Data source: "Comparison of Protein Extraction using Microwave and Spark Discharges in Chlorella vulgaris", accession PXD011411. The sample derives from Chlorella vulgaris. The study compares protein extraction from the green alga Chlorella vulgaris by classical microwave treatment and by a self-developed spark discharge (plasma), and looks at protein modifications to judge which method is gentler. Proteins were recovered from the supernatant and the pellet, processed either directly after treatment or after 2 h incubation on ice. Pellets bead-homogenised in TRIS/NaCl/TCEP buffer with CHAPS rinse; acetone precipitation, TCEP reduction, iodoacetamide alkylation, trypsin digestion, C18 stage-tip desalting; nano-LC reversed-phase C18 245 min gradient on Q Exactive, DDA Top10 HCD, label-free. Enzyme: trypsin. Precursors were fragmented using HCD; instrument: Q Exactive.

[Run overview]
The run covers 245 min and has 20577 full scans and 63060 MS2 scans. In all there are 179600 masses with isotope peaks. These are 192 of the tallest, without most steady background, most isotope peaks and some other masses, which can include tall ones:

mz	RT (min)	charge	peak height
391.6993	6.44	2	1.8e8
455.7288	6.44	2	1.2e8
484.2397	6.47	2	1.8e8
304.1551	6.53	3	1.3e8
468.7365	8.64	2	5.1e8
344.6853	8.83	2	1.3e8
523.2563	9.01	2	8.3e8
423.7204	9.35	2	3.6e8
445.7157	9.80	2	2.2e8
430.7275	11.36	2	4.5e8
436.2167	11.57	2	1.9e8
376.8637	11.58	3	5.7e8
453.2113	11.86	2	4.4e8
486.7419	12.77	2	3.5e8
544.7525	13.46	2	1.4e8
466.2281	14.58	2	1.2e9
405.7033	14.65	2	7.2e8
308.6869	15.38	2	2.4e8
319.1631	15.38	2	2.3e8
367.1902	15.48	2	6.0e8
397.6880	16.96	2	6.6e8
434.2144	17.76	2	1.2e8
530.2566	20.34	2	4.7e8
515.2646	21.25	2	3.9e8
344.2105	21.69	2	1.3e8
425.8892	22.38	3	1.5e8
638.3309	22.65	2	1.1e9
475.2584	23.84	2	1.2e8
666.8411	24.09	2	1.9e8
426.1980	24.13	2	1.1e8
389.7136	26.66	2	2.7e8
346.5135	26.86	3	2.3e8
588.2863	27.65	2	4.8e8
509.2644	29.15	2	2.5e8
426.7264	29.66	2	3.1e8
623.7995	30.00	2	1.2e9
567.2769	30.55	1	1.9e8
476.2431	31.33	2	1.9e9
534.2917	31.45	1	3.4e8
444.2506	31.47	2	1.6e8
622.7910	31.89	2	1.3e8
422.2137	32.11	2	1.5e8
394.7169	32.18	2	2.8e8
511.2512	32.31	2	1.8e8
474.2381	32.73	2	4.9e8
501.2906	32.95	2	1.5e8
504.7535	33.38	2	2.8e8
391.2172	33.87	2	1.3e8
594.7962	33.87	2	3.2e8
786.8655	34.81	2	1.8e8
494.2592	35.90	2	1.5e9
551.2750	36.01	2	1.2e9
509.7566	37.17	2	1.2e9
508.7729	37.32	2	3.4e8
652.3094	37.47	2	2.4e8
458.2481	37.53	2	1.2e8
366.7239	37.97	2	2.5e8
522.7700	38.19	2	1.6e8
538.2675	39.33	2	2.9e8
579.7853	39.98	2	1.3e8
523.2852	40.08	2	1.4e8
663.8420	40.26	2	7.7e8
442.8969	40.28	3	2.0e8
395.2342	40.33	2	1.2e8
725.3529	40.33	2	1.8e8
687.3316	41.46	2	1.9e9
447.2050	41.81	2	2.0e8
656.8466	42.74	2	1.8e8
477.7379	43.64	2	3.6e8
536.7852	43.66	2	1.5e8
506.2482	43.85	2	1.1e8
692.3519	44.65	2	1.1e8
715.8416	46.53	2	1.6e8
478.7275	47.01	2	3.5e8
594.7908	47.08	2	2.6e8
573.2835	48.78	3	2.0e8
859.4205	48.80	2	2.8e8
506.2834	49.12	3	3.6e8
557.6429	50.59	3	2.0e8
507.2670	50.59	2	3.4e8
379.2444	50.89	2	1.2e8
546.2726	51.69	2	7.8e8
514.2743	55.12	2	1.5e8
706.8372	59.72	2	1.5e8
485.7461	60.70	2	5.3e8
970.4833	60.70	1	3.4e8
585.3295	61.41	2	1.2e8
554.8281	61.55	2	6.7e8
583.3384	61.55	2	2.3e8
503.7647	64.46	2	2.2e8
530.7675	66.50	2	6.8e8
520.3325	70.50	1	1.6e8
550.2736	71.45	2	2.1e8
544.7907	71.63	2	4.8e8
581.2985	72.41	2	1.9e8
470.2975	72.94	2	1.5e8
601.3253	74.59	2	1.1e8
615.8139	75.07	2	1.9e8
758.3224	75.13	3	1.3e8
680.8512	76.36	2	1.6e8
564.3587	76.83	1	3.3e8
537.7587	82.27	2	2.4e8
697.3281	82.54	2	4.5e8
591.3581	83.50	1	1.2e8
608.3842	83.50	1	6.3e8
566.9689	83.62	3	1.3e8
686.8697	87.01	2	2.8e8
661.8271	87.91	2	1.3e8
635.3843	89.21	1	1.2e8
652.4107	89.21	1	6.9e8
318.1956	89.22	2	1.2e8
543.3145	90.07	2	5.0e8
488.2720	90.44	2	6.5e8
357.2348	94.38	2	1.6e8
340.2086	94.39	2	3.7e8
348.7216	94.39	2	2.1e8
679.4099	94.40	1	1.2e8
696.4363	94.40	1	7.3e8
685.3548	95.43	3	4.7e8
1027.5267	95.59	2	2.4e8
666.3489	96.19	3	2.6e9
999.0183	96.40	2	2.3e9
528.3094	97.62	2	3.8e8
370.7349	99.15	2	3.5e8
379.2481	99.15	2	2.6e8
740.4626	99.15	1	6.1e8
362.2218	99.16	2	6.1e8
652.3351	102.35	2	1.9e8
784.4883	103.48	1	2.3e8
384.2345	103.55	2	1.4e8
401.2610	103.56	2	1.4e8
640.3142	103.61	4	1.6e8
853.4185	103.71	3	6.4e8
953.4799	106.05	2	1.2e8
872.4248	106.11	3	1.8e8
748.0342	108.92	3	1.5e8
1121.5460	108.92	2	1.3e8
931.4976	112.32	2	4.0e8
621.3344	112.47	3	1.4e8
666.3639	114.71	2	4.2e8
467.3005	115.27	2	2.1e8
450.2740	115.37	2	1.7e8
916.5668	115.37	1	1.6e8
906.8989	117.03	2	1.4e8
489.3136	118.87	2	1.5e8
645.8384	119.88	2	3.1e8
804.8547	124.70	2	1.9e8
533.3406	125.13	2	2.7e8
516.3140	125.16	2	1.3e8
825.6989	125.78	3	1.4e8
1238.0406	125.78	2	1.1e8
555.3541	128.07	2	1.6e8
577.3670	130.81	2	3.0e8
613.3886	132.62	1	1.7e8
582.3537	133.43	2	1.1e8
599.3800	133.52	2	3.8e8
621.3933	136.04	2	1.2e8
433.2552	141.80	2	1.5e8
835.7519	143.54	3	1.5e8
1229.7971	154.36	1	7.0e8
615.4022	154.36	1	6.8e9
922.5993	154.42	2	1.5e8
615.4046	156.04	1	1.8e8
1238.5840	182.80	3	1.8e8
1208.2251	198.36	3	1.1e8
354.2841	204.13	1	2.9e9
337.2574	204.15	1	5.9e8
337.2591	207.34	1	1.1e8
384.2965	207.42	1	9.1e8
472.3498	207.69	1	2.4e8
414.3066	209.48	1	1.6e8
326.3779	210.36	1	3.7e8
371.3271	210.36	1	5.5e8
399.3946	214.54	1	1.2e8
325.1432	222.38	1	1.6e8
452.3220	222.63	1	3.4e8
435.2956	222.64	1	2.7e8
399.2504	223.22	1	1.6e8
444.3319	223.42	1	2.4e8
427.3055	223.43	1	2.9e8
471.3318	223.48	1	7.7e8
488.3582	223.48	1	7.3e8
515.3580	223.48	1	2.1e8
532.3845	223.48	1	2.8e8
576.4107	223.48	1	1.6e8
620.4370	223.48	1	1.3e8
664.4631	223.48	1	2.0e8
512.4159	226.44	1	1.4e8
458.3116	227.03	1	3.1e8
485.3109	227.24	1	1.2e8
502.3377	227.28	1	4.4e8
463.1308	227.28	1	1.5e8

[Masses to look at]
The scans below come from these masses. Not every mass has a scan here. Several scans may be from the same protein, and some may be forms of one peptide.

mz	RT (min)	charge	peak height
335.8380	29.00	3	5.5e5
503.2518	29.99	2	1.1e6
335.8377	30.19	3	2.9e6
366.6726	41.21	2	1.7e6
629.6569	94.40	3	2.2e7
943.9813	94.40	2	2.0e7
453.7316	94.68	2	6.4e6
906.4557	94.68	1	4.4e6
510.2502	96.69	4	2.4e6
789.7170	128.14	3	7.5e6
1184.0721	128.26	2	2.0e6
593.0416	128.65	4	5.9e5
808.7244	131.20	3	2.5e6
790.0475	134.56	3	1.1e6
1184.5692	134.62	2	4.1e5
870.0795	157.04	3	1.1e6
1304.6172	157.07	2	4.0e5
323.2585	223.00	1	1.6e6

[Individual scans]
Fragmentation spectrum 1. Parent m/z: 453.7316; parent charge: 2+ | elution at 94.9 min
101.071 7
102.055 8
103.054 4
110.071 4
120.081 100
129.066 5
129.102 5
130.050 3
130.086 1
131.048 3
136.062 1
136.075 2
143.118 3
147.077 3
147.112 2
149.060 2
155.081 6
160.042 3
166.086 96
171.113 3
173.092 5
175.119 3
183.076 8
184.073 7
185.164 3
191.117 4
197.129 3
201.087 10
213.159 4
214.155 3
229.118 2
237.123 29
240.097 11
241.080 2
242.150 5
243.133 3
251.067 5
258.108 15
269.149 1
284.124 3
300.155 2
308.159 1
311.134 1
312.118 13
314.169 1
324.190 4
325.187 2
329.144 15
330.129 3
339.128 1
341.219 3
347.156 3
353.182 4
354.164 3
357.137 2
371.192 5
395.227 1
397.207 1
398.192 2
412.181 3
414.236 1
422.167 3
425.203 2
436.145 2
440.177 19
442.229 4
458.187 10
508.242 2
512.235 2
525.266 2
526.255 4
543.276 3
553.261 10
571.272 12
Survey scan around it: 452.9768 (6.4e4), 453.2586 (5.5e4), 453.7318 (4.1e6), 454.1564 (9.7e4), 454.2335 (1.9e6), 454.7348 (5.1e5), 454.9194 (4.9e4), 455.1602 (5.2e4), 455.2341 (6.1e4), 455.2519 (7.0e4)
What each peak is:
m/z 166.09: y1
m/z 237.12: y2
m/z 201.09: b2
m/z 330.13: b3
m/z 458.19: b4
m/z 571.27: b5
m/z 183.08: b2-H2O
m/z 312.12: b3-H2O
m/z 440.18: b4-H2O
m/z 553.26: b5-H2O
m/z 102.06: a1
m/z 173.09: a2
m/z 543.28: a5
m/z 143.12: internal VA-CO
m/z 171.11: internal VA
m/z 185.16: internal LV-CO
m/z 213.16: internal LV
m/z 214.16: internal QL-CO
m/z 240.10: internal EQ-H2O
m/z 242.15: internal QL
m/z 258.11: internal EQ
m/z 311.13: internal AEQ-H2O
m/z 329.14: internal AEQ
m/z 341.22: internal QLV
m/z 353.18: internal EQL-H2O
m/z 371.19: internal EQL
m/z 442.23: internal AEQL
m/z 101.07: imm Q
m/z 120.08: imm F
Sequence: EAEQLVAF
Probability correct: 99%

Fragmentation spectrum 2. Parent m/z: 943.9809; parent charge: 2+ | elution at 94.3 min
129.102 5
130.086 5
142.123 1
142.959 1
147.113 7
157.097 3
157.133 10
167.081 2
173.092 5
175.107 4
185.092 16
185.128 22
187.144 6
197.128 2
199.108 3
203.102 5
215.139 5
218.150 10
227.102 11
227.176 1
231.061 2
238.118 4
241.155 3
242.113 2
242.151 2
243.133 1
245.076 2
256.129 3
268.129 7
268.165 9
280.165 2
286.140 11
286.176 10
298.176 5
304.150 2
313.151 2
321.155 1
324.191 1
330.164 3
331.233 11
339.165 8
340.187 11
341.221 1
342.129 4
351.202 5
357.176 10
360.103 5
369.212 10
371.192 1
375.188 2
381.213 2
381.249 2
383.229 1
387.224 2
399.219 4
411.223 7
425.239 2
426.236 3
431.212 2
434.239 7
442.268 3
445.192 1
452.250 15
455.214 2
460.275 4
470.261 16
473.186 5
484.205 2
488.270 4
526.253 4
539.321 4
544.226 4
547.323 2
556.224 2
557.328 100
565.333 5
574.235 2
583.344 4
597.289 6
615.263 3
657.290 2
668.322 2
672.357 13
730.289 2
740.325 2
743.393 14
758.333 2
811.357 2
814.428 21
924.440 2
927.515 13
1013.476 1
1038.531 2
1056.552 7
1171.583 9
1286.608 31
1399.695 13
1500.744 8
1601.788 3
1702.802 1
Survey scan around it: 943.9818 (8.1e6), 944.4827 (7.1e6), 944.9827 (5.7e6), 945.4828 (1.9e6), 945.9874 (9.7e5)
What each peak is:
m/z 147.11: y1
m/z 218.15: y2
m/z 331.23: y3
m/z 460.28: y4
m/z 557.33: y5
m/z 672.36: y6
m/z 743.39: y7
m/z 814.43: y8
m/z 927.52: y9
m/z 1056.55: y10
m/z 1171.58: y11
m/z 1286.61: y12
m/z 1399.70: y13
m/z 1500.74: y14
m/z 1601.79: y15
m/z 185.13: b2
m/z 286.18: b3
m/z 387.22: b4
m/z 488.27: b5
m/z 129.10: y1-H2O
m/z 130.09: y1-NH3
m/z 442.27: y4-H2O
m/z 539.32: y5-H2O
m/z 268.17: b3-H2O
m/z 369.21: b4-H2O
m/z 470.26: b5-H2O
m/z 583.34: b6-H2O
m/z 157.13: a2
m/z 173.09: internal AT
m/z 175.11: internal TT-CO
m/z 185.09: internal TT-H2O
m/z 187.14: internal TI-CO
m/z 197.13: internal TI-H2O
m/z 199.11: internal PE-CO
m/z 203.10: internal TT
m/z 215.14: internal TI
m/z 227.10: internal PE
m/z 231.06: internal DD
m/z 243.13: internal EL
m/z 245.08: internal DE
m/z 286.14: internal TTT-H2O
m/z 304.15: internal TTT
m/z 330.16: internal TID
m/z 340.19: internal PEL
m/z 342.13: internal DPE
m/z 360.10: internal DDE
m/z 371.19: internal LAAD
m/z 375.19: internal ATTT
m/z 411.22: internal PELA
m/z 431.21: internal TTID
m/z 445.19: internal TIDD
m/z 455.21: internal DPEL
m/z 473.19: internal IDDE
Sequence: IATTTIDDELAADPELAK
Probability correct: 99%

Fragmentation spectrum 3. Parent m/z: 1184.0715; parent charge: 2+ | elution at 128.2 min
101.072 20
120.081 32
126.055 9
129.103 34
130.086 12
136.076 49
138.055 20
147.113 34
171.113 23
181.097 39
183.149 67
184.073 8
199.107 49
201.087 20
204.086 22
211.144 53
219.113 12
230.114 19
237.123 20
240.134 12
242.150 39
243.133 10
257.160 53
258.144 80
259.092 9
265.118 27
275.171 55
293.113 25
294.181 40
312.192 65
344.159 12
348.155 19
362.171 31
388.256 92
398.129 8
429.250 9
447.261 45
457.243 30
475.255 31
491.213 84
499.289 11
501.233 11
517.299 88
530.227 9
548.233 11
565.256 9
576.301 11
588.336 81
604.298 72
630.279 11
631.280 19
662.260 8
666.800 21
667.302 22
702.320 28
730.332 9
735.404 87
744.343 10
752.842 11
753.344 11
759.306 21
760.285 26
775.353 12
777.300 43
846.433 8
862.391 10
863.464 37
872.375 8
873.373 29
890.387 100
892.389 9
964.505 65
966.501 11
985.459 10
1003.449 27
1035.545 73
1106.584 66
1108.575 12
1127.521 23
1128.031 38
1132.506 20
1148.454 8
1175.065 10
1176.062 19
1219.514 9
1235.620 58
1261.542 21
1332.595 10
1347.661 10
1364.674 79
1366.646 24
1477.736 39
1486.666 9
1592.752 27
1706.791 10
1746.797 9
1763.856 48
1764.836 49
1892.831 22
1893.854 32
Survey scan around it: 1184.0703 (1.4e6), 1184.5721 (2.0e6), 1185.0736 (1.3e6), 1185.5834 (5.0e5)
What each peak is:
m/z 147.11: y1
m/z 275.17: y2
m/z 388.26: y3
m/z 517.30: y4
m/z 588.34: y5
m/z 735.40: y6
m/z 863.46: y7
m/z 964.51: y8
m/z 1035.55: y9
m/z 1106.58: y10
m/z 1235.62: y11
m/z 1364.67: y12
m/z 1477.74: y13
m/z 1763.86: y16
m/z 1127.52: y20^2
m/z 211.14: b2
m/z 312.19: b3
m/z 475.26: b4
m/z 604.30: b5
m/z 775.35: b7
m/z 890.39: b8
m/z 1132.51: b10
m/z 1261.54: b11
m/z 1332.60: b12
m/z 129.10: y1-H2O
m/z 130.09: y1-NH3
m/z 257.16: y2-H2O
m/z 258.14: y2-NH3
m/z 499.29: y4-H2O
m/z 846.43: y7-NH3
m/z 1746.80: y16-NH3
m/z 294.18: b3-H2O
m/z 457.24: b4-H2O
m/z 872.38: b8-H2O
m/z 873.37: b8-NH3
m/z 985.46: b9-H2O
m/z 1486.67: b14-H2O
m/z 183.15: a2
m/z 447.26: a4
m/z 576.30: a5
m/z 862.39: a8
m/z 1175.07: precursor-H2O^2
m/z 171.11: internal PT-CO
m/z 181.10: internal PT-H2O
m/z 199.11: internal PT
m/z 201.09: internal EA
m/z 219.11: internal FA
m/z 230.11: internal TQ
m/z 237.12: internal TY-CO
m/z 242.15: internal LQ
m/z 243.13: internal IE
m/z 259.09: internal EE
m/z 265.12: internal TY
m/z 293.11: internal YE
m/z 344.16: internal PTY-H2O
m/z 348.16: internal FAE
m/z 362.17: internal PTY
m/z 491.21: internal PTYE
m/z 548.23: internal PTYEG
m/z 101.07: imm Q
m/z 120.08: imm F
m/z 136.08: imm Y
m/z 1128.03: y20^2 13C
Sequence: LPTYEGNDIEEAATQFAELQK
Probability correct: 99%

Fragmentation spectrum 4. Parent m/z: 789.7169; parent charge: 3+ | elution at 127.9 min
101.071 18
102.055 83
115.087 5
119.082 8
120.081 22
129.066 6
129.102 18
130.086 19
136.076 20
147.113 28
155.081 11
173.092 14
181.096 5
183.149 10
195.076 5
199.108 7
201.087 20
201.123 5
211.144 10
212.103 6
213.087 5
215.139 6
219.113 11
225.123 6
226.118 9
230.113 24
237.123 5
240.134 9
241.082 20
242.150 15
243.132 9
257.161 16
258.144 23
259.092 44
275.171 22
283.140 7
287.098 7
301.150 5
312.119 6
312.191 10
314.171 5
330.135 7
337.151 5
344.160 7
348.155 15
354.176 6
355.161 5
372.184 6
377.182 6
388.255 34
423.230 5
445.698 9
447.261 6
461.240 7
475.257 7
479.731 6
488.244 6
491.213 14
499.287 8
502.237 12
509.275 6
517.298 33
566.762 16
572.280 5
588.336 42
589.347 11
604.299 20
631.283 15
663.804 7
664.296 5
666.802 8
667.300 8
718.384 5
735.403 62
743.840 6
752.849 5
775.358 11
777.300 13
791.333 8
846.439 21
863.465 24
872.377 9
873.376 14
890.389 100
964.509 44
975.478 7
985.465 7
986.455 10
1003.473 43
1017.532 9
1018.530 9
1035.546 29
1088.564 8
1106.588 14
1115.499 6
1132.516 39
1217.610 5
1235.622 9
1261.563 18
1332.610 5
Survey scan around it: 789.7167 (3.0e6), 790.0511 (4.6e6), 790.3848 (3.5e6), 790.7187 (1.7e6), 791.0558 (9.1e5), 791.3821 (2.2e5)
Same neutral mass as scan 3, at another charge and at about the same time. Recurring here: that scan's y4, y5, y6, y7, y8, y9, y10 and y11.
What each peak is:
m/z 147.11: y1
m/z 275.17: y2
m/z 388.26: y3
m/z 517.30: y4
m/z 588.34: y5
m/z 735.40: y6
m/z 863.47: y7
m/z 964.51: y8
m/z 1035.55: y9
m/z 1106.59: y10
m/z 1235.62: y11
m/z 211.14: b2
m/z 312.19: b3
m/z 475.26: b4
m/z 604.30: b5
m/z 775.36: b7
m/z 890.39: b8
m/z 1003.47: b9
m/z 1132.52: b10
m/z 1261.56: b11
m/z 129.10: y1-H2O
m/z 130.09: y1-NH3
m/z 257.16: y2-H2O
m/z 258.14: y2-NH3
m/z 499.29: y4-H2O
m/z 718.38: y6-NH3
m/z 846.44: y7-NH3
m/z 423.23: y7-H2O^2
m/z 1017.53: y9-H2O
m/z 1018.53: y9-NH3
m/z 509.28: y9-H2O^2
m/z 1088.56: y10-H2O
m/z 1217.61: y11-H2O
m/z 872.38: b8-H2O
m/z 985.47: b9-H2O
m/z 986.46: b9-NH3
m/z 1115.50: b10-NH3
m/z 183.15: a2
m/z 447.26: a4
m/z 975.48: a9
m/z 155.08: internal AT-H2O
m/z 173.09: internal AT
m/z 181.10: internal PT-H2O
m/z 199.11: internal PT
m/z 201.09: internal EA
m/z 212.10: internal TQ-H2O
m/z 215.14: internal IE-CO
m/z 219.11: internal FA
m/z 225.12: internal IE-H2O
m/z 230.11: internal TQ
m/z 241.08: internal EE-H2O
m/z 242.15: internal LQ
m/z 243.13: internal IE
m/z 259.09: internal EE
m/z 283.14: internal ATQ-H2O
m/z 287.10: internal GND
m/z 301.15: internal ATQ
m/z 314.17: internal AEL
m/z 348.16: internal FAE
m/z 377.18: internal TQF
m/z 461.24: internal FAEL
m/z 491.21: internal PTYE
m/z 101.07: imm Q
m/z 102.06: imm E
m/z 120.08: imm F
m/z 136.08: imm Y
Sequence: LPTYEGNDIEEAATQFAELQK
Probability correct: 90%
Runners-up: PLTYEGNDIEEAATQFAELQK (prob. 5%)

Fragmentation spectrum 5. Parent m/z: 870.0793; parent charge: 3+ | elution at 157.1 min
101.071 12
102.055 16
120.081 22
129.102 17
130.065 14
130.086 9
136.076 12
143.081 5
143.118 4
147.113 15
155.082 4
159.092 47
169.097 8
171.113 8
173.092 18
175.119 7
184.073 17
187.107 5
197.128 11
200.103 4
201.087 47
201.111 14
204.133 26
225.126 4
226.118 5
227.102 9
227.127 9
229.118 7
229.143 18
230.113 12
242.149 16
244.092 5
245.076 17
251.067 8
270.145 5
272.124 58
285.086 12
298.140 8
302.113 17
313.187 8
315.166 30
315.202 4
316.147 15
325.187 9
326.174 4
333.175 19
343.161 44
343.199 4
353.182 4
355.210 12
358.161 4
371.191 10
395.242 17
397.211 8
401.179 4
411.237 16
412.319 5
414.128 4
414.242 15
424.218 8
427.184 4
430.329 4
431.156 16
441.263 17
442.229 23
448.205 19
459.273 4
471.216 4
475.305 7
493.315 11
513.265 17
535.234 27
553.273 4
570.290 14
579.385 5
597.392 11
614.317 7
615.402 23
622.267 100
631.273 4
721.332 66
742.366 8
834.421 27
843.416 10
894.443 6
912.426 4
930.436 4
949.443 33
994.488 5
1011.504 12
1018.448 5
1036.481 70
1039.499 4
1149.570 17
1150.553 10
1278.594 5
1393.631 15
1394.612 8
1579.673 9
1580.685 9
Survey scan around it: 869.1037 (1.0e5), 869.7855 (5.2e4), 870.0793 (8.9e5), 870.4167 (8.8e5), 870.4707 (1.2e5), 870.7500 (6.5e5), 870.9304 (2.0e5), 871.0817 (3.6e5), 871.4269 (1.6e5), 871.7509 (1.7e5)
What each peak is:
m/z 147.11: y1
m/z 204.13: y2
m/z 333.18: y3
m/z 448.21: y4
m/z 535.23: y5
m/z 622.27: y6
m/z 721.33: y7
m/z 834.42: y8
m/z 949.44: y9
m/z 1036.48: y10
m/z 1149.57: y11
m/z 1278.59: y12
m/z 1393.63: y13
m/z 201.09: b2
m/z 272.12: b3
m/z 343.16: b4
m/z 442.23: b5
m/z 513.27: b6
m/z 614.32: b7
m/z 742.37: b8
m/z 843.42: b9
m/z 930.44: b10
m/z 129.10: y1-H2O
m/z 130.09: y1-NH3
m/z 187.11: y2-NH3
m/z 315.17: y3-H2O
m/z 316.15: y3-NH3
m/z 424.22: b5-H2O
m/z 912.43: b10-H2O
m/z 1011.50: b11-H2O
m/z 173.09: a2
m/z 143.08: internal AA
m/z 143.12: internal AV-CO
m/z 171.11: internal AV
m/z 229.12: internal DL
m/z 230.11: internal TQ
m/z 242.15: internal AAV
m/z 245.08: internal DE
m/z 302.11: internal WD
m/z 313.19: internal AAVA
m/z 343.20: internal AVAT
m/z 358.16: internal DEL
m/z 371.19: internal EAAV
m/z 401.18: internal VWD
m/z 431.16: internal WDE
m/z 101.07: imm Q
m/z 102.06: imm E
m/z 159.09: imm W
Sequence: AEAAVATQTSVWDELSDLVSSDEGK
Probability correct: 99%

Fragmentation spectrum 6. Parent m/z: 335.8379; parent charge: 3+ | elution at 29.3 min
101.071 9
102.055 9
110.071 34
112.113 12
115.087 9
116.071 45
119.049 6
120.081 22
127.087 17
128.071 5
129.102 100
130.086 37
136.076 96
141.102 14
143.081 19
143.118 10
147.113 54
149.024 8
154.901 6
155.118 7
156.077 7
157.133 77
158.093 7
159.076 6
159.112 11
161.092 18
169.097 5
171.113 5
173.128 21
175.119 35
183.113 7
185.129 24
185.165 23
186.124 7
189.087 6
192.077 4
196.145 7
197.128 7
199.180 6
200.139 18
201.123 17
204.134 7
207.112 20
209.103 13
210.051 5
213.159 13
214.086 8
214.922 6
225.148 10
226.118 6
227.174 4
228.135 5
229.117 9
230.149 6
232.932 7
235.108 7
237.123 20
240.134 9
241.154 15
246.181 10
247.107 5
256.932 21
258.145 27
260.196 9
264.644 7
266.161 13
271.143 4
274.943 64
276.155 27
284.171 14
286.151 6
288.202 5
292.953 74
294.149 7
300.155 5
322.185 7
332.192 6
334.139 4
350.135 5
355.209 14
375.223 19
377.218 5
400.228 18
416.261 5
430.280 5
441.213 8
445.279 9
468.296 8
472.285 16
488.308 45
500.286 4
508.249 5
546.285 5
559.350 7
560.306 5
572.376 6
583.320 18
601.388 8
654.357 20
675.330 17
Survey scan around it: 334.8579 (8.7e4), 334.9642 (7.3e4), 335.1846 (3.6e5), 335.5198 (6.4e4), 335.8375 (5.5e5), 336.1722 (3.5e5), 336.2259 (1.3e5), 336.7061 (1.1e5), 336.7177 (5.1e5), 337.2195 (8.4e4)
What each peak is:
m/z 147.11: y1
m/z 284.17: y2
m/z 355.21: y3
m/z 468.30: y4
m/z 583.32: y5
m/z 654.36: y6
m/z 189.09: b2
m/z 129.10: y1-H2O
m/z 130.09: y1-NH3
m/z 266.16: y2-H2O
m/z 334.14: b3-H2O
m/z 161.09: a2
m/z 300.16: internal ADI
m/z 322.19: internal IAH
m/z 350.14: internal YAD
m/z 110.07: imm H
m/z 136.08: imm Y
Sequence: STYADIAHK
Probability correct: 99%

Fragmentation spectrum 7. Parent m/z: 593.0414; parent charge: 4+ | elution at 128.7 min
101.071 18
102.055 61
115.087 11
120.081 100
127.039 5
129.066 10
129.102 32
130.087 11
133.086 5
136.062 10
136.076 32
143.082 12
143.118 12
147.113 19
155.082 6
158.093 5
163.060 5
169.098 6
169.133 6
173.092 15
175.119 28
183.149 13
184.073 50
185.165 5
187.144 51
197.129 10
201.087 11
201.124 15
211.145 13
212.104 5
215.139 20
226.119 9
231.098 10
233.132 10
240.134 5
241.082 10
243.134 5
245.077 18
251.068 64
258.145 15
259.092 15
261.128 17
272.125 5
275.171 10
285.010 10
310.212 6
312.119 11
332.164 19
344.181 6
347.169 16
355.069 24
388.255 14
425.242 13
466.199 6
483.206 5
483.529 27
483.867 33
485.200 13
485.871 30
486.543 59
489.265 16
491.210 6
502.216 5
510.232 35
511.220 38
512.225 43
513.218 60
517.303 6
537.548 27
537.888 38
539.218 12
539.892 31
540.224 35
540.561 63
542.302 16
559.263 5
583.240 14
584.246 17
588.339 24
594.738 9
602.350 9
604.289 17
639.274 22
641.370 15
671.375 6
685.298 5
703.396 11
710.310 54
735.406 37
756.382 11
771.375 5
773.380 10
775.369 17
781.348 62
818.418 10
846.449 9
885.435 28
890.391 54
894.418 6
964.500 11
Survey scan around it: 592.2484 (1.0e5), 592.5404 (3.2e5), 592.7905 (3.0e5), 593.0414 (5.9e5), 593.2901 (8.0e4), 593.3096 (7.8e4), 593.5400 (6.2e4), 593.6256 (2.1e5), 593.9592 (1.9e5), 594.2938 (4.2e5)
What each peak is:
m/z 147.11: y1
m/z 275.17: y2
m/z 388.26: y3
m/z 517.30: y4
m/z 588.34: y5
m/z 735.41: y6
m/z 964.50: y8
m/z 211.15: b2
m/z 604.29: b5
m/z 775.37: b7
m/z 890.39: b8
m/z 129.10: y1-H2O
m/z 130.09: y1-NH3
m/z 258.15: y2-NH3
m/z 846.45: y7-NH3
m/z 183.15: a2
m/z 272.13: internal EAA
m/z 101.07: imm Q
m/z 102.06: imm E
m/z 120.08: imm F
m/z 136.08: imm Y
Sequence: LPTYEGNDIEEAATQFAELQK picked at isotope +2
Probability correct: 99%

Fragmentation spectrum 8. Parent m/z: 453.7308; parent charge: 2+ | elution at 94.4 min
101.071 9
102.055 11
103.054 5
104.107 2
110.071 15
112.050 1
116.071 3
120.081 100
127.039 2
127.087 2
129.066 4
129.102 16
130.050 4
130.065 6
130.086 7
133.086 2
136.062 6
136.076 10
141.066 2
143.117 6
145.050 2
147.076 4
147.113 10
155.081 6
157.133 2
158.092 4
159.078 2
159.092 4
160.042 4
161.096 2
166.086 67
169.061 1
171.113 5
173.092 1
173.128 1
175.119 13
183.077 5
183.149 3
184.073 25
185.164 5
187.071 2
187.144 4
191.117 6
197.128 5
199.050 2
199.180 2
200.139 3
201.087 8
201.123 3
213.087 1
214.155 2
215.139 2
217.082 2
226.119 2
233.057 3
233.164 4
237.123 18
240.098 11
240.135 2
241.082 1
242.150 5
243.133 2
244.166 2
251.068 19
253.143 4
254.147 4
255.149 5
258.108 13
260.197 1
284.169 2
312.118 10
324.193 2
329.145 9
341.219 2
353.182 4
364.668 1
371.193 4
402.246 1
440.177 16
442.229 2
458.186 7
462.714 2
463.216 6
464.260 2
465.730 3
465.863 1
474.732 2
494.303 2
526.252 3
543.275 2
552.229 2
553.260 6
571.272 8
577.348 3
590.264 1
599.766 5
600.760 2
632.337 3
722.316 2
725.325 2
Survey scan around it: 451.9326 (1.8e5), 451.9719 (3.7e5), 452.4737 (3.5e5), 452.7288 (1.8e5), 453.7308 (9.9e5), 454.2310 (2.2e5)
The same precursor as scan 1. Shared peaks include that scan's b2, b4, b5, y1 and y2.
What each peak is:
m/z 166.09: y1
m/z 237.12: y2
m/z 201.09: b2
m/z 458.19: b4
m/z 571.27: b5
m/z 183.08: b2-H2O
m/z 312.12: b3-H2O
m/z 440.18: b4-H2O
m/z 553.26: b5-H2O
m/z 102.06: a1
m/z 173.09: a2
m/z 543.28: a5
m/z 143.12: internal VA-CO
m/z 171.11: internal VA
m/z 214.16: internal QL-CO
m/z 240.10: internal EQ-H2O
m/z 242.15: internal QL
m/z 258.11: internal EQ
m/z 329.15: internal AEQ
m/z 341.22: internal QLV
m/z 353.18: internal EQL-H2O
m/z 371.19: internal EQL
m/z 442.23: internal AEQL
m/z 101.07: imm Q
m/z 120.08: imm F
Sequence: EAEQLVAF
Probability correct: 98%

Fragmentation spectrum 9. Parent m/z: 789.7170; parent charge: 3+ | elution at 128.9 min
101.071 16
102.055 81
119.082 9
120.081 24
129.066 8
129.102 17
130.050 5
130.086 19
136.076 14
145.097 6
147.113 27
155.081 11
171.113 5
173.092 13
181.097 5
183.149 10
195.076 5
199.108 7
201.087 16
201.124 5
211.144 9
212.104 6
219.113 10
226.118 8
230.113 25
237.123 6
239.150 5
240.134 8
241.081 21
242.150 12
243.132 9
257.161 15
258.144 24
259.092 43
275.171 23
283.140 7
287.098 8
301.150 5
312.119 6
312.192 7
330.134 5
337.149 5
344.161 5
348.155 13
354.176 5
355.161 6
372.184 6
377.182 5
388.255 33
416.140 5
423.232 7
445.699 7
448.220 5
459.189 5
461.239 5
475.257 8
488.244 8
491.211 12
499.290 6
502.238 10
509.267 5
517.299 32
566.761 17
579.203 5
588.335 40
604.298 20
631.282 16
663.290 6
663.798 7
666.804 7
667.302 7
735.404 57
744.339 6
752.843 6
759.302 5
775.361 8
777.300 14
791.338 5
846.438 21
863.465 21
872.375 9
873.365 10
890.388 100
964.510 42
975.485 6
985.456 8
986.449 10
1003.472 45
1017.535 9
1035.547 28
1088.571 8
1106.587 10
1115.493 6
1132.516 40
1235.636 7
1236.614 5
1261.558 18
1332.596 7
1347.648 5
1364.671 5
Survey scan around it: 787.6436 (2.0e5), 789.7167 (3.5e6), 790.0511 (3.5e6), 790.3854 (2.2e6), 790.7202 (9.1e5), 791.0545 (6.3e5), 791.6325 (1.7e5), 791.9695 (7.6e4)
The same precursor as scan 4. Shared peaks include that scan's y4, y5, y6, y7, y8, y9, y10 and y11.
What each peak is:
m/z 147.11: y1
m/z 275.17: y2
m/z 388.26: y3
m/z 517.30: y4
m/z 588.34: y5
m/z 735.40: y6
m/z 863.47: y7
m/z 964.51: y8
m/z 1035.55: y9
m/z 1106.59: y10
m/z 1235.64: y11
m/z 1364.67: y12
m/z 211.14: b2
m/z 312.19: b3
m/z 475.26: b4
m/z 604.30: b5
m/z 775.36: b7
m/z 890.39: b8
m/z 1003.47: b9
m/z 1132.52: b10
m/z 1261.56: b11
m/z 1332.60: b12
m/z 129.10: y1-H2O
m/z 130.09: y1-NH3
m/z 257.16: y2-H2O
m/z 258.14: y2-NH3
m/z 499.29: y4-H2O
m/z 846.44: y7-NH3
m/z 423.23: y7-H2O^2
m/z 1017.54: y9-H2O
m/z 509.27: y9-H2O^2
m/z 1088.57: y10-H2O
m/z 1347.65: y12-NH3
m/z 872.38: b8-H2O
m/z 873.37: b8-NH3
m/z 985.46: b9-H2O
m/z 986.45: b9-NH3
m/z 1115.49: b10-NH3
m/z 183.15: a2
m/z 975.49: a9
m/z 145.10: internal AT-CO
m/z 155.08: internal AT-H2O
m/z 171.11: internal PT-CO
m/z 173.09: internal AT
m/z 181.10: internal PT-H2O
m/z 199.11: internal PT
m/z 201.09: internal EA
m/z 212.10: internal TQ-H2O
m/z 219.11: internal FA
m/z 230.11: internal TQ
m/z 241.08: internal EE-H2O
m/z 242.15: internal LQ
m/z 243.13: internal IE
m/z 259.09: internal EE
m/z 283.14: internal ATQ-H2O
m/z 287.10: internal GND
m/z 301.15: internal ATQ
m/z 348.16: internal FAE
m/z 377.18: internal TQF
m/z 416.14: internal EGND
m/z 448.22: internal ATQF
m/z 461.24: internal FAEL
m/z 491.21: internal PTYE
m/z 101.07: imm Q
m/z 102.06: imm E
m/z 120.08: imm F
m/z 136.08: imm Y
Sequence: LPTYEGNDIEEAATQFAELQK
Probability correct: 90%
Runners-up: PLTYEGNDIEEAATQFAELQK (prob. 10%)

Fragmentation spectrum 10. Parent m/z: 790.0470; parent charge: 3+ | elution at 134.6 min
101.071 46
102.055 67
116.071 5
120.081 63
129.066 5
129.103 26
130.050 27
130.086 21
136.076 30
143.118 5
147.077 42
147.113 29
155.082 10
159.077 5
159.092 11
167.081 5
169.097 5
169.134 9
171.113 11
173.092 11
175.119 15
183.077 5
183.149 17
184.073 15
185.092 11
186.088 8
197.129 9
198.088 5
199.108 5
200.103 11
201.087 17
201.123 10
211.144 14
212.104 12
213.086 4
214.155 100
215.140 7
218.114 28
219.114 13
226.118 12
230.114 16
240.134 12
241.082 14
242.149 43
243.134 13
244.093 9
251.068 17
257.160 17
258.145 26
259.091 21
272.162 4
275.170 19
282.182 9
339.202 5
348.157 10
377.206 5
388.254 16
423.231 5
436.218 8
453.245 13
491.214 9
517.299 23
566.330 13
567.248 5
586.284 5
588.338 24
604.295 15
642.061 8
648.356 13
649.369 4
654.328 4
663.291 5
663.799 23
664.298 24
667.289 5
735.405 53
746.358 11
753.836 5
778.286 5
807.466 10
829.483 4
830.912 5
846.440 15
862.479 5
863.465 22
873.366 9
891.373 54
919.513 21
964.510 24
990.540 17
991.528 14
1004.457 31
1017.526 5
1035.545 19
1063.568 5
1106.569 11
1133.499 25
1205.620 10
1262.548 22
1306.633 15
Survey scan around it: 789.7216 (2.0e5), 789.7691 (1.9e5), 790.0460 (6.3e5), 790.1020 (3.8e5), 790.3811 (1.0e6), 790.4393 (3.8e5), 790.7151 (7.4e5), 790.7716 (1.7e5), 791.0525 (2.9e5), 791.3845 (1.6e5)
Compared with scan 9, this peptide measures about 0.99 Da heavier. Recurring here: scan 9's y2, y3, y4, y5, y6, y7, y8 and y9. Shifted by that mass: scan 9's b8 to 891.37, b9 to 1004.46, b10 to 1133.50, b11 to 1262.55.
What each peak is:
m/z 147.11: y1
m/z 275.17: y2
m/z 388.25: y3
m/z 517.30: y4
m/z 588.34: y5
m/z 735.41: y6
m/z 863.47: y7
m/z 964.51: y8
m/z 1035.55: y9
m/z 211.14: b2
m/z 604.30: b5
m/z 891.37: b8
m/z 1004.46: b9
m/z 1133.50: b10
m/z 1262.55: b11
m/z 129.10: y1-H2O
m/z 130.09: y1-NH3
m/z 257.16: y2-H2O
m/z 258.15: y2-NH3
m/z 846.44: y7-NH3
m/z 423.23: y7-H2O^2
m/z 1017.53: y9-H2O
m/z 586.28: b5-H2O
m/z 873.37: b8-H2O
m/z 183.15: a2
m/z 348.16: internal FAE
m/z 491.21: internal PTYE
m/z 101.07: imm Q
m/z 102.06: imm E
m/z 120.08: imm F
m/z 136.08: imm Y
Sequence: LPTYEGN(+0.98)DIEEAATQFAELQK
Probability correct: 95%

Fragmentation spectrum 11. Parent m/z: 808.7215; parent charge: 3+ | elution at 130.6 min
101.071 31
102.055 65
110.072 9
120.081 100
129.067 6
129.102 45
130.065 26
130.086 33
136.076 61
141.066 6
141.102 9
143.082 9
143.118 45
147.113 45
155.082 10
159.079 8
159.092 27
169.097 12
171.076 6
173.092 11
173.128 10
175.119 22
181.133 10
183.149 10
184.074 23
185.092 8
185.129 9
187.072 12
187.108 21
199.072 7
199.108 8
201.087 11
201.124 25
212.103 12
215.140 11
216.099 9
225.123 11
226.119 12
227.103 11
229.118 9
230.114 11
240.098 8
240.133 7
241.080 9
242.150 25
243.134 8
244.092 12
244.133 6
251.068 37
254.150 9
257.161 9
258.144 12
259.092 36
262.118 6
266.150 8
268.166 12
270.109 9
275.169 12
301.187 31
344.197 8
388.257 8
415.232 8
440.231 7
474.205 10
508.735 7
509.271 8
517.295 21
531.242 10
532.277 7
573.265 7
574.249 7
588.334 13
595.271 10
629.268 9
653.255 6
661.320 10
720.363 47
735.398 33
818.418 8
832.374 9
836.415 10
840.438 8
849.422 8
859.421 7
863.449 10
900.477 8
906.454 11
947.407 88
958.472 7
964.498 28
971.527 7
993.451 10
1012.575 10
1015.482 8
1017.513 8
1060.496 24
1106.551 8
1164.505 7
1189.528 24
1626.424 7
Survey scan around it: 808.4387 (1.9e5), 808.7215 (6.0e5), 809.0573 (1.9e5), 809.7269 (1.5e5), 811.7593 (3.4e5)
What each peak is:
m/z 147.11: y1
m/z 275.17: y2
m/z 388.26: y3
m/z 517.30: y4
m/z 588.33: y5
m/z 735.40: y6
m/z 863.45: y7
m/z 964.50: y8
m/z 268.17: b2
m/z 532.28: b4
m/z 661.32: b5
m/z 832.37: b7
m/z 947.41: b8
m/z 1060.50: b9
m/z 1189.53: b10
m/z 129.10: y1-H2O
m/z 130.09: y1-NH3
m/z 257.16: y2-H2O
m/z 258.14: y2-NH3
m/z 509.27: y9-H2O^2
m/z 143.12: a1
m/z 101.07: imm Q
m/z 102.06: imm E
m/z 120.08: imm F
m/z 136.08: imm Y
Sequence: (+57.02)-LPTYEGNDIEEAATQFAELQK
Probability correct: 45%
Runners-up: anything else (prob. 55%)

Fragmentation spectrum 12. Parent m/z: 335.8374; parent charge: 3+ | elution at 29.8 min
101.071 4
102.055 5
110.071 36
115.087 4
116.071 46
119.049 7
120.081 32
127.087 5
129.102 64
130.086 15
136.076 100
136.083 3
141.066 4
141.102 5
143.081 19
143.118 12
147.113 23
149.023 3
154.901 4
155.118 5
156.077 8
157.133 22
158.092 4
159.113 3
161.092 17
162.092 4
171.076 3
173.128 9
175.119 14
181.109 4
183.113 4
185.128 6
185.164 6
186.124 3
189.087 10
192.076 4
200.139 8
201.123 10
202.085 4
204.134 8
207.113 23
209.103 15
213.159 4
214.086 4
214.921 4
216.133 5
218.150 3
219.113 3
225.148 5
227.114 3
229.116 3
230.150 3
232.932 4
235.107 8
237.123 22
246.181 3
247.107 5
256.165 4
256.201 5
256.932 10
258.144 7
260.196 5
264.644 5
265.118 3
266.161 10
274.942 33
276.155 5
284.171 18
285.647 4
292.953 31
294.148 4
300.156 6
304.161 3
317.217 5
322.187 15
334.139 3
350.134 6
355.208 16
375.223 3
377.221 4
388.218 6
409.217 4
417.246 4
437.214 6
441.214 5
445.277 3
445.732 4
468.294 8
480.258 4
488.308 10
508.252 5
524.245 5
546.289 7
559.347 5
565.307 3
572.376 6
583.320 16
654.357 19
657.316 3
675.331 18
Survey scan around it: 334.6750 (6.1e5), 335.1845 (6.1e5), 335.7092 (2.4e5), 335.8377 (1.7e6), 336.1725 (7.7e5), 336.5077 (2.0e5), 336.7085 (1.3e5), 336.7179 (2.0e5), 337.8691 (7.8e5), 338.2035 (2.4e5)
The same precursor as scan 6. Shared peaks include that scan's b2, y1, y2, y3, y4, y5 and y6.
What each peak is:
m/z 147.11: y1
m/z 284.17: y2
m/z 355.21: y3
m/z 468.29: y4
m/z 583.32: y5
m/z 654.36: y6
m/z 409.22: y7^2
m/z 189.09: b2
m/z 129.10: y1-H2O
m/z 130.09: y1-NH3
m/z 266.16: y2-H2O
m/z 565.31: y5-H2O
m/z 171.08: b2-H2O
m/z 334.14: b3-H2O
m/z 161.09: a2
m/z 300.16: internal ADI
m/z 322.19: internal IAH
m/z 350.13: internal YAD
m/z 437.21: internal DIAH
m/z 110.07: imm H
m/z 136.08: imm Y
Sequence: STYADIAHK
Probability correct: 99%

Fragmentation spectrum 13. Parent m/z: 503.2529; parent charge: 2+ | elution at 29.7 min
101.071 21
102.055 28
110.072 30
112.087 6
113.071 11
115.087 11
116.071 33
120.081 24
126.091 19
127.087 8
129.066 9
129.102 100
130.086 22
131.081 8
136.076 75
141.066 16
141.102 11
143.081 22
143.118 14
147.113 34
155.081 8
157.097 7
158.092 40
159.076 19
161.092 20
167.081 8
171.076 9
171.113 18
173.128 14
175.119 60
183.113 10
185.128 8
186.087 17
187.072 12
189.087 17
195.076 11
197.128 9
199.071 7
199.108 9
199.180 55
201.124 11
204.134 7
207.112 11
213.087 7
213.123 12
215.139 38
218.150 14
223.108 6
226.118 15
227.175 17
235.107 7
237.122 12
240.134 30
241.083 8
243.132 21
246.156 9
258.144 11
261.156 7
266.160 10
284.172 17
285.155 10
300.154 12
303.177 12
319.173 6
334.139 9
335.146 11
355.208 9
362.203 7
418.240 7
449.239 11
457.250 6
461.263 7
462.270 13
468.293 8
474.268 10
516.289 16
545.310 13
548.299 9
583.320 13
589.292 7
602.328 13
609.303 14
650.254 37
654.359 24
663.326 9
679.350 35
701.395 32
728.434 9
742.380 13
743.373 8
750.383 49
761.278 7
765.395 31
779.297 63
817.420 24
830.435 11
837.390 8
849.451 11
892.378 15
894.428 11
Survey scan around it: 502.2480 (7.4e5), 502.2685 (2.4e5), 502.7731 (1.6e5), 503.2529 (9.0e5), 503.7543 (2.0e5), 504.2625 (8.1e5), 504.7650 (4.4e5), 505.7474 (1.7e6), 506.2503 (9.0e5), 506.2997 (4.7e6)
Same neutral mass as scan 6, at another charge and at about the same time. Shared peaks include that scan's b2, y1, y2, y3, y4, y5 and y6.
What each peak is:
m/z 147.11: y1
m/z 284.17: y2
m/z 355.21: y3
m/z 468.29: y4
m/z 583.32: y5
m/z 654.36: y6
m/z 817.42: y7
m/z 189.09: b2
m/z 129.10: y1-H2O
m/z 130.09: y1-NH3
m/z 266.16: y2-H2O
m/z 171.08: b2-H2O
m/z 334.14: b3-H2O
m/z 161.09: a2
m/z 110.07: imm H
m/z 136.08: imm Y
Sequence: STYADIAHK
Probability correct: 99%

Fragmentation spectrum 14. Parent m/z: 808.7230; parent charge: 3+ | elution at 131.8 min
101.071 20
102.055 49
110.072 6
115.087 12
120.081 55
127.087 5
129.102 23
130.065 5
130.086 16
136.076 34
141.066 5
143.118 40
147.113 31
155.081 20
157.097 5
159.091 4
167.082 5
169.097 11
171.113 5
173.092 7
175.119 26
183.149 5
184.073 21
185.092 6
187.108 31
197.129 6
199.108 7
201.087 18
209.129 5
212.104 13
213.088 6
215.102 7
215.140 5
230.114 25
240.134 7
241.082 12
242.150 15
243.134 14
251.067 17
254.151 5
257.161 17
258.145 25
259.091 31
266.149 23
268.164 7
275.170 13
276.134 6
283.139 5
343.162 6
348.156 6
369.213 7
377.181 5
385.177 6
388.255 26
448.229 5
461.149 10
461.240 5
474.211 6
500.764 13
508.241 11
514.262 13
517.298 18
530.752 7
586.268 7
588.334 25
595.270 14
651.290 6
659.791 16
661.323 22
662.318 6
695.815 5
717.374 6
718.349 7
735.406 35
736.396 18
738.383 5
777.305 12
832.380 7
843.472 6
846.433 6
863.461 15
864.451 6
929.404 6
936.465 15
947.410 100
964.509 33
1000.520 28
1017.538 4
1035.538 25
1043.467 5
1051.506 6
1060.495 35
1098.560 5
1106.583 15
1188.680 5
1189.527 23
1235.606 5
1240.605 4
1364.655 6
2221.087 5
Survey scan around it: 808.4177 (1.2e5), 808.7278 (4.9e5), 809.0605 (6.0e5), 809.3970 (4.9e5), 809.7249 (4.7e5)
Against scan 9, the neutral mass is about 57.02 Da heavier. Recurring here: scan 9's y4, y5, y6, y7, y8, y9, y10 and y12. Moved by the same mass: that scan's b2 to 268.16, b3 to 369.21, b5 to 661.32, b7 to 832.38, b8 to 947.41.
What each peak is:
m/z 147.11: y1
m/z 275.17: y2
m/z 388.26: y3
m/z 517.30: y4
m/z 588.33: y5
m/z 735.41: y6
m/z 863.46: y7
m/z 964.51: y8
m/z 1035.54: y9
m/z 1106.58: y10
m/z 1235.61: y11
m/z 1364.66: y12
m/z 171.11: b1
m/z 268.16: b2
m/z 369.21: b3
m/z 661.32: b5
m/z 718.35: b6
m/z 832.38: b7
m/z 947.41: b8
m/z 1060.50: b9
m/z 1189.53: b10
m/z 129.10: y1-H2O
m/z 130.09: y1-NH3
m/z 257.16: y2-H2O
m/z 258.15: y2-NH3
m/z 846.43: y7-NH3
m/z 1017.54: y9-H2O
m/z 514.26: b4-H2O
m/z 929.40: b8-H2O
m/z 1043.47: b9-NH3
m/z 143.12: a1
m/z 155.08: internal AT-H2O
m/z 173.09: internal AT
m/z 199.11: internal PT
m/z 201.09: internal EA
m/z 212.10: internal TQ-H2O
m/z 215.14: internal IE-CO
m/z 230.11: internal TQ
m/z 241.08: internal EE-H2O
m/z 242.15: internal LQ
m/z 243.13: internal IE
m/z 259.09: internal EE
m/z 276.13: internal QF
m/z 343.16: internal NDI
m/z 348.16: internal FAE
m/z 377.18: internal TQF
m/z 461.24: internal FAEL
m/z 101.07: imm Q
m/z 102.06: imm E
m/z 120.08: imm F
m/z 136.08: imm Y
Sequence: (+57.02)-LPTYEGNDIEEAATQFAELQK
Probability correct: 65%
Runners-up: anything else (prob. 35%)

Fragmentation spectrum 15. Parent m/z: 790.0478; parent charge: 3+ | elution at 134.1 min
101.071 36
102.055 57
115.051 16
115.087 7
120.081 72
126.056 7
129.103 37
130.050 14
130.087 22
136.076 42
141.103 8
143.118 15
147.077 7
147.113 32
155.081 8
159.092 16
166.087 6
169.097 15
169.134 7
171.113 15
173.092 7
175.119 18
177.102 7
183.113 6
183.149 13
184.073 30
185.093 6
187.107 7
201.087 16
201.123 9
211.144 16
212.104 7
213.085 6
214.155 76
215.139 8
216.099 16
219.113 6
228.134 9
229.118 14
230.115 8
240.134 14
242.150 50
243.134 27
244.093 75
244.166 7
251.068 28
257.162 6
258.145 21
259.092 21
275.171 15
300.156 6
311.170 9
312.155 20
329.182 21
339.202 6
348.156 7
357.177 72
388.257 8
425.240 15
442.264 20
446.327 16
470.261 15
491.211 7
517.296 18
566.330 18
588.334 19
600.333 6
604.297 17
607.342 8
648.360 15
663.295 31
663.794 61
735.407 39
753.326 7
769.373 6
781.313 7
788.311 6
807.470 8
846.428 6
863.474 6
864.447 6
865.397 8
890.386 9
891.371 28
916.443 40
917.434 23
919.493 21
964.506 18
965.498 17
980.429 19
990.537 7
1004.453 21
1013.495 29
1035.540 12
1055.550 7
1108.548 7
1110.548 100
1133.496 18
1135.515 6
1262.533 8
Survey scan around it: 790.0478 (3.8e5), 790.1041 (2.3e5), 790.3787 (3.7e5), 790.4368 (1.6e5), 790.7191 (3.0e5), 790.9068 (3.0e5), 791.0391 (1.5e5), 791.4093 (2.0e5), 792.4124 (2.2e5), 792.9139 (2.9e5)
The same precursor as scan 10. Recurring here: that scan's y2, y3, y4, y5, y6, y7, y8 and y9.
What each peak is:
m/z 147.11: y1
m/z 275.17: y2
m/z 388.26: y3
m/z 517.30: y4
m/z 588.33: y5
m/z 735.41: y6
m/z 863.47: y7
m/z 964.51: y8
m/z 1035.54: y9
m/z 211.14: b2
m/z 604.30: b5
m/z 891.37: b8
m/z 1004.45: b9
m/z 1133.50: b10
m/z 1262.53: b11
m/z 129.10: y1-H2O
m/z 130.09: y1-NH3
m/z 257.16: y2-H2O
m/z 258.15: y2-NH3
m/z 846.43: y7-NH3
m/z 183.15: a2
m/z 348.16: internal FAE
m/z 491.21: internal PTYE
m/z 101.07: imm Q
m/z 102.06: imm E
m/z 120.08: imm F
m/z 136.08: imm Y
Sequence: LPTYEGN(+0.98)DIEEAATQFAELQK
Probability correct: 95%

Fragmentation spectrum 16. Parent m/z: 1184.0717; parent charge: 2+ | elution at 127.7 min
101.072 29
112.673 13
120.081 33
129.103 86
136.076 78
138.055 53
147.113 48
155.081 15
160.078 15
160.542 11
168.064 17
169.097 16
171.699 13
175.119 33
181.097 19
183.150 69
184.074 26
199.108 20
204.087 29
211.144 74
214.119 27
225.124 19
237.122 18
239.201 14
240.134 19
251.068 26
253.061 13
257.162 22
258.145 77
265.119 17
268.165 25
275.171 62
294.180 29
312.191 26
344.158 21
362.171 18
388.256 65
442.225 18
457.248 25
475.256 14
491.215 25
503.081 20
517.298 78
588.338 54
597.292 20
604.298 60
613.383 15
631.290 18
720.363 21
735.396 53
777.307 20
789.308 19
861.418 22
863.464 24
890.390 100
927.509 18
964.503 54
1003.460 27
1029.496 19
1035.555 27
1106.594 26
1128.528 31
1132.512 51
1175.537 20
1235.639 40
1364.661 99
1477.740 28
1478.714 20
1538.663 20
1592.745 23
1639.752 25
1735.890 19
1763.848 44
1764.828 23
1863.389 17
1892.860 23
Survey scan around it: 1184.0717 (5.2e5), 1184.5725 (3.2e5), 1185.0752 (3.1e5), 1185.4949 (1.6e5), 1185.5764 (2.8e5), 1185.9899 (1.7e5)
Same neutral mass as scan 4, at another charge and at about the same time. Recurring here: that scan's y4, y5, y6, y7, y8, y9, y10 and y11.
What each peak is:
m/z 147.11: y1
m/z 275.17: y2
m/z 388.26: y3
m/z 517.30: y4
m/z 588.34: y5
m/z 735.40: y6
m/z 863.46: y7
m/z 964.50: y8
m/z 1035.56: y9
m/z 1106.59: y10
m/z 1235.64: y11
m/z 1364.66: y12
m/z 1477.74: y13
m/z 1763.85: y16
m/z 1892.86: y17
m/z 211.14: b2
m/z 312.19: b3
m/z 475.26: b4
m/z 604.30: b5
m/z 890.39: b8
m/z 1003.46: b9
m/z 1132.51: b10
m/z 129.10: y1-H2O
m/z 257.16: y2-H2O
m/z 258.15: y2-NH3
m/z 294.18: b3-H2O
m/z 457.25: b4-H2O
m/z 183.15: a2
m/z 1175.54: precursor-NH3^2
m/z 181.10: internal PT-H2O
m/z 199.11: internal PT
m/z 237.12: internal TY-CO
m/z 265.12: internal TY
m/z 344.16: internal PTY-H2O
m/z 362.17: internal PTY
m/z 491.22: internal PTYE
m/z 101.07: imm Q
m/z 120.08: imm F
m/z 136.08: imm Y
Sequence: LPTYEGNDIEEAATQFAELQK
Probability correct: 99%

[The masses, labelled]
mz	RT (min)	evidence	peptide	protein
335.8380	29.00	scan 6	STYADIAHK	ATP synthase subunit d, mitochondrial (A0A9D4TZU9)
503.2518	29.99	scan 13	STYADIAHK	ATP synthase subunit d, mitochondrial (A0A9D4TZU9)
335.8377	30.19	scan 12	STYADIAHK	ATP synthase subunit d, mitochondrial (A0A9D4TZU9)
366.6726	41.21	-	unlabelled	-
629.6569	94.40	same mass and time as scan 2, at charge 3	IATTTIDDELAADPELAK	ATP synthase subunit d, mitochondrial (A0A9D4TZU9)
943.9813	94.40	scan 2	IATTTIDDELAADPELAK	ATP synthase subunit d, mitochondrial (A0A9D4TZU9)
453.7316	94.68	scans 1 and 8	EAEQLVAF	ATP synthase subunit d, mitochondrial (A0A9D4TZU9)
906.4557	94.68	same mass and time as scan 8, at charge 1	EAEQLVAF	ATP synthase subunit d, mitochondrial (A0A9D4TZU9)
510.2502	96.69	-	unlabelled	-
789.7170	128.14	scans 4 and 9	LPTYEGNDIEEAATQFAELQK	ATP synthase subunit d, mitochondrial (A0A9D4TZU9)
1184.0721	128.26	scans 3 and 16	LPTYEGNDIEEAATQFAELQK	ATP synthase subunit d, mitochondrial (A0A9D4TZU9)
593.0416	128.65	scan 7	LPTYEGNDIEEAATQFAELQK picked at isotope +2	ATP synthase subunit d, mitochondrial (A0A9D4TZU9)
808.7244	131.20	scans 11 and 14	(+57.02)-LPTYEGNDIEEAATQFAELQK (uncertain)	ATP synthase subunit d, mitochondrial (A0A9D4TZU9), if the peptide is right
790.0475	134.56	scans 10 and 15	LPTYEGN(+0.98)DIEEAATQFAELQK	ATP synthase subunit d, mitochondrial (A0A9D4TZU9)
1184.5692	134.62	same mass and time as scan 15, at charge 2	LPTYEGN(+0.98)DIEEAATQFAELQK	ATP synthase subunit d, mitochondrial (A0A9D4TZU9)
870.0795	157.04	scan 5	AEAAVATQTSVWDELSDLVSSDEGK	ATP synthase subunit d, mitochondrial (A0A9D4TZU9)
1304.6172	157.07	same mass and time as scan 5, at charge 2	AEAAVATQTSVWDELSDLVSSDEGK	ATP synthase subunit d, mitochondrial (A0A9D4TZU9)
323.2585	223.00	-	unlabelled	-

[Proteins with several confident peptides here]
- Scans 1, 2, 3, 4, 5, 6, 7, 8, 9, 10, 12, 13, 15 and 16: 5 peptides of ATP synthase subunit d, mitochondrial (D9Q98_000865, A0A9D4TZU9). These scans cover residues 25-49, 57-65, 102-130 and 152-169 of its 183 residues. Scans 11 and 14 may belong here too.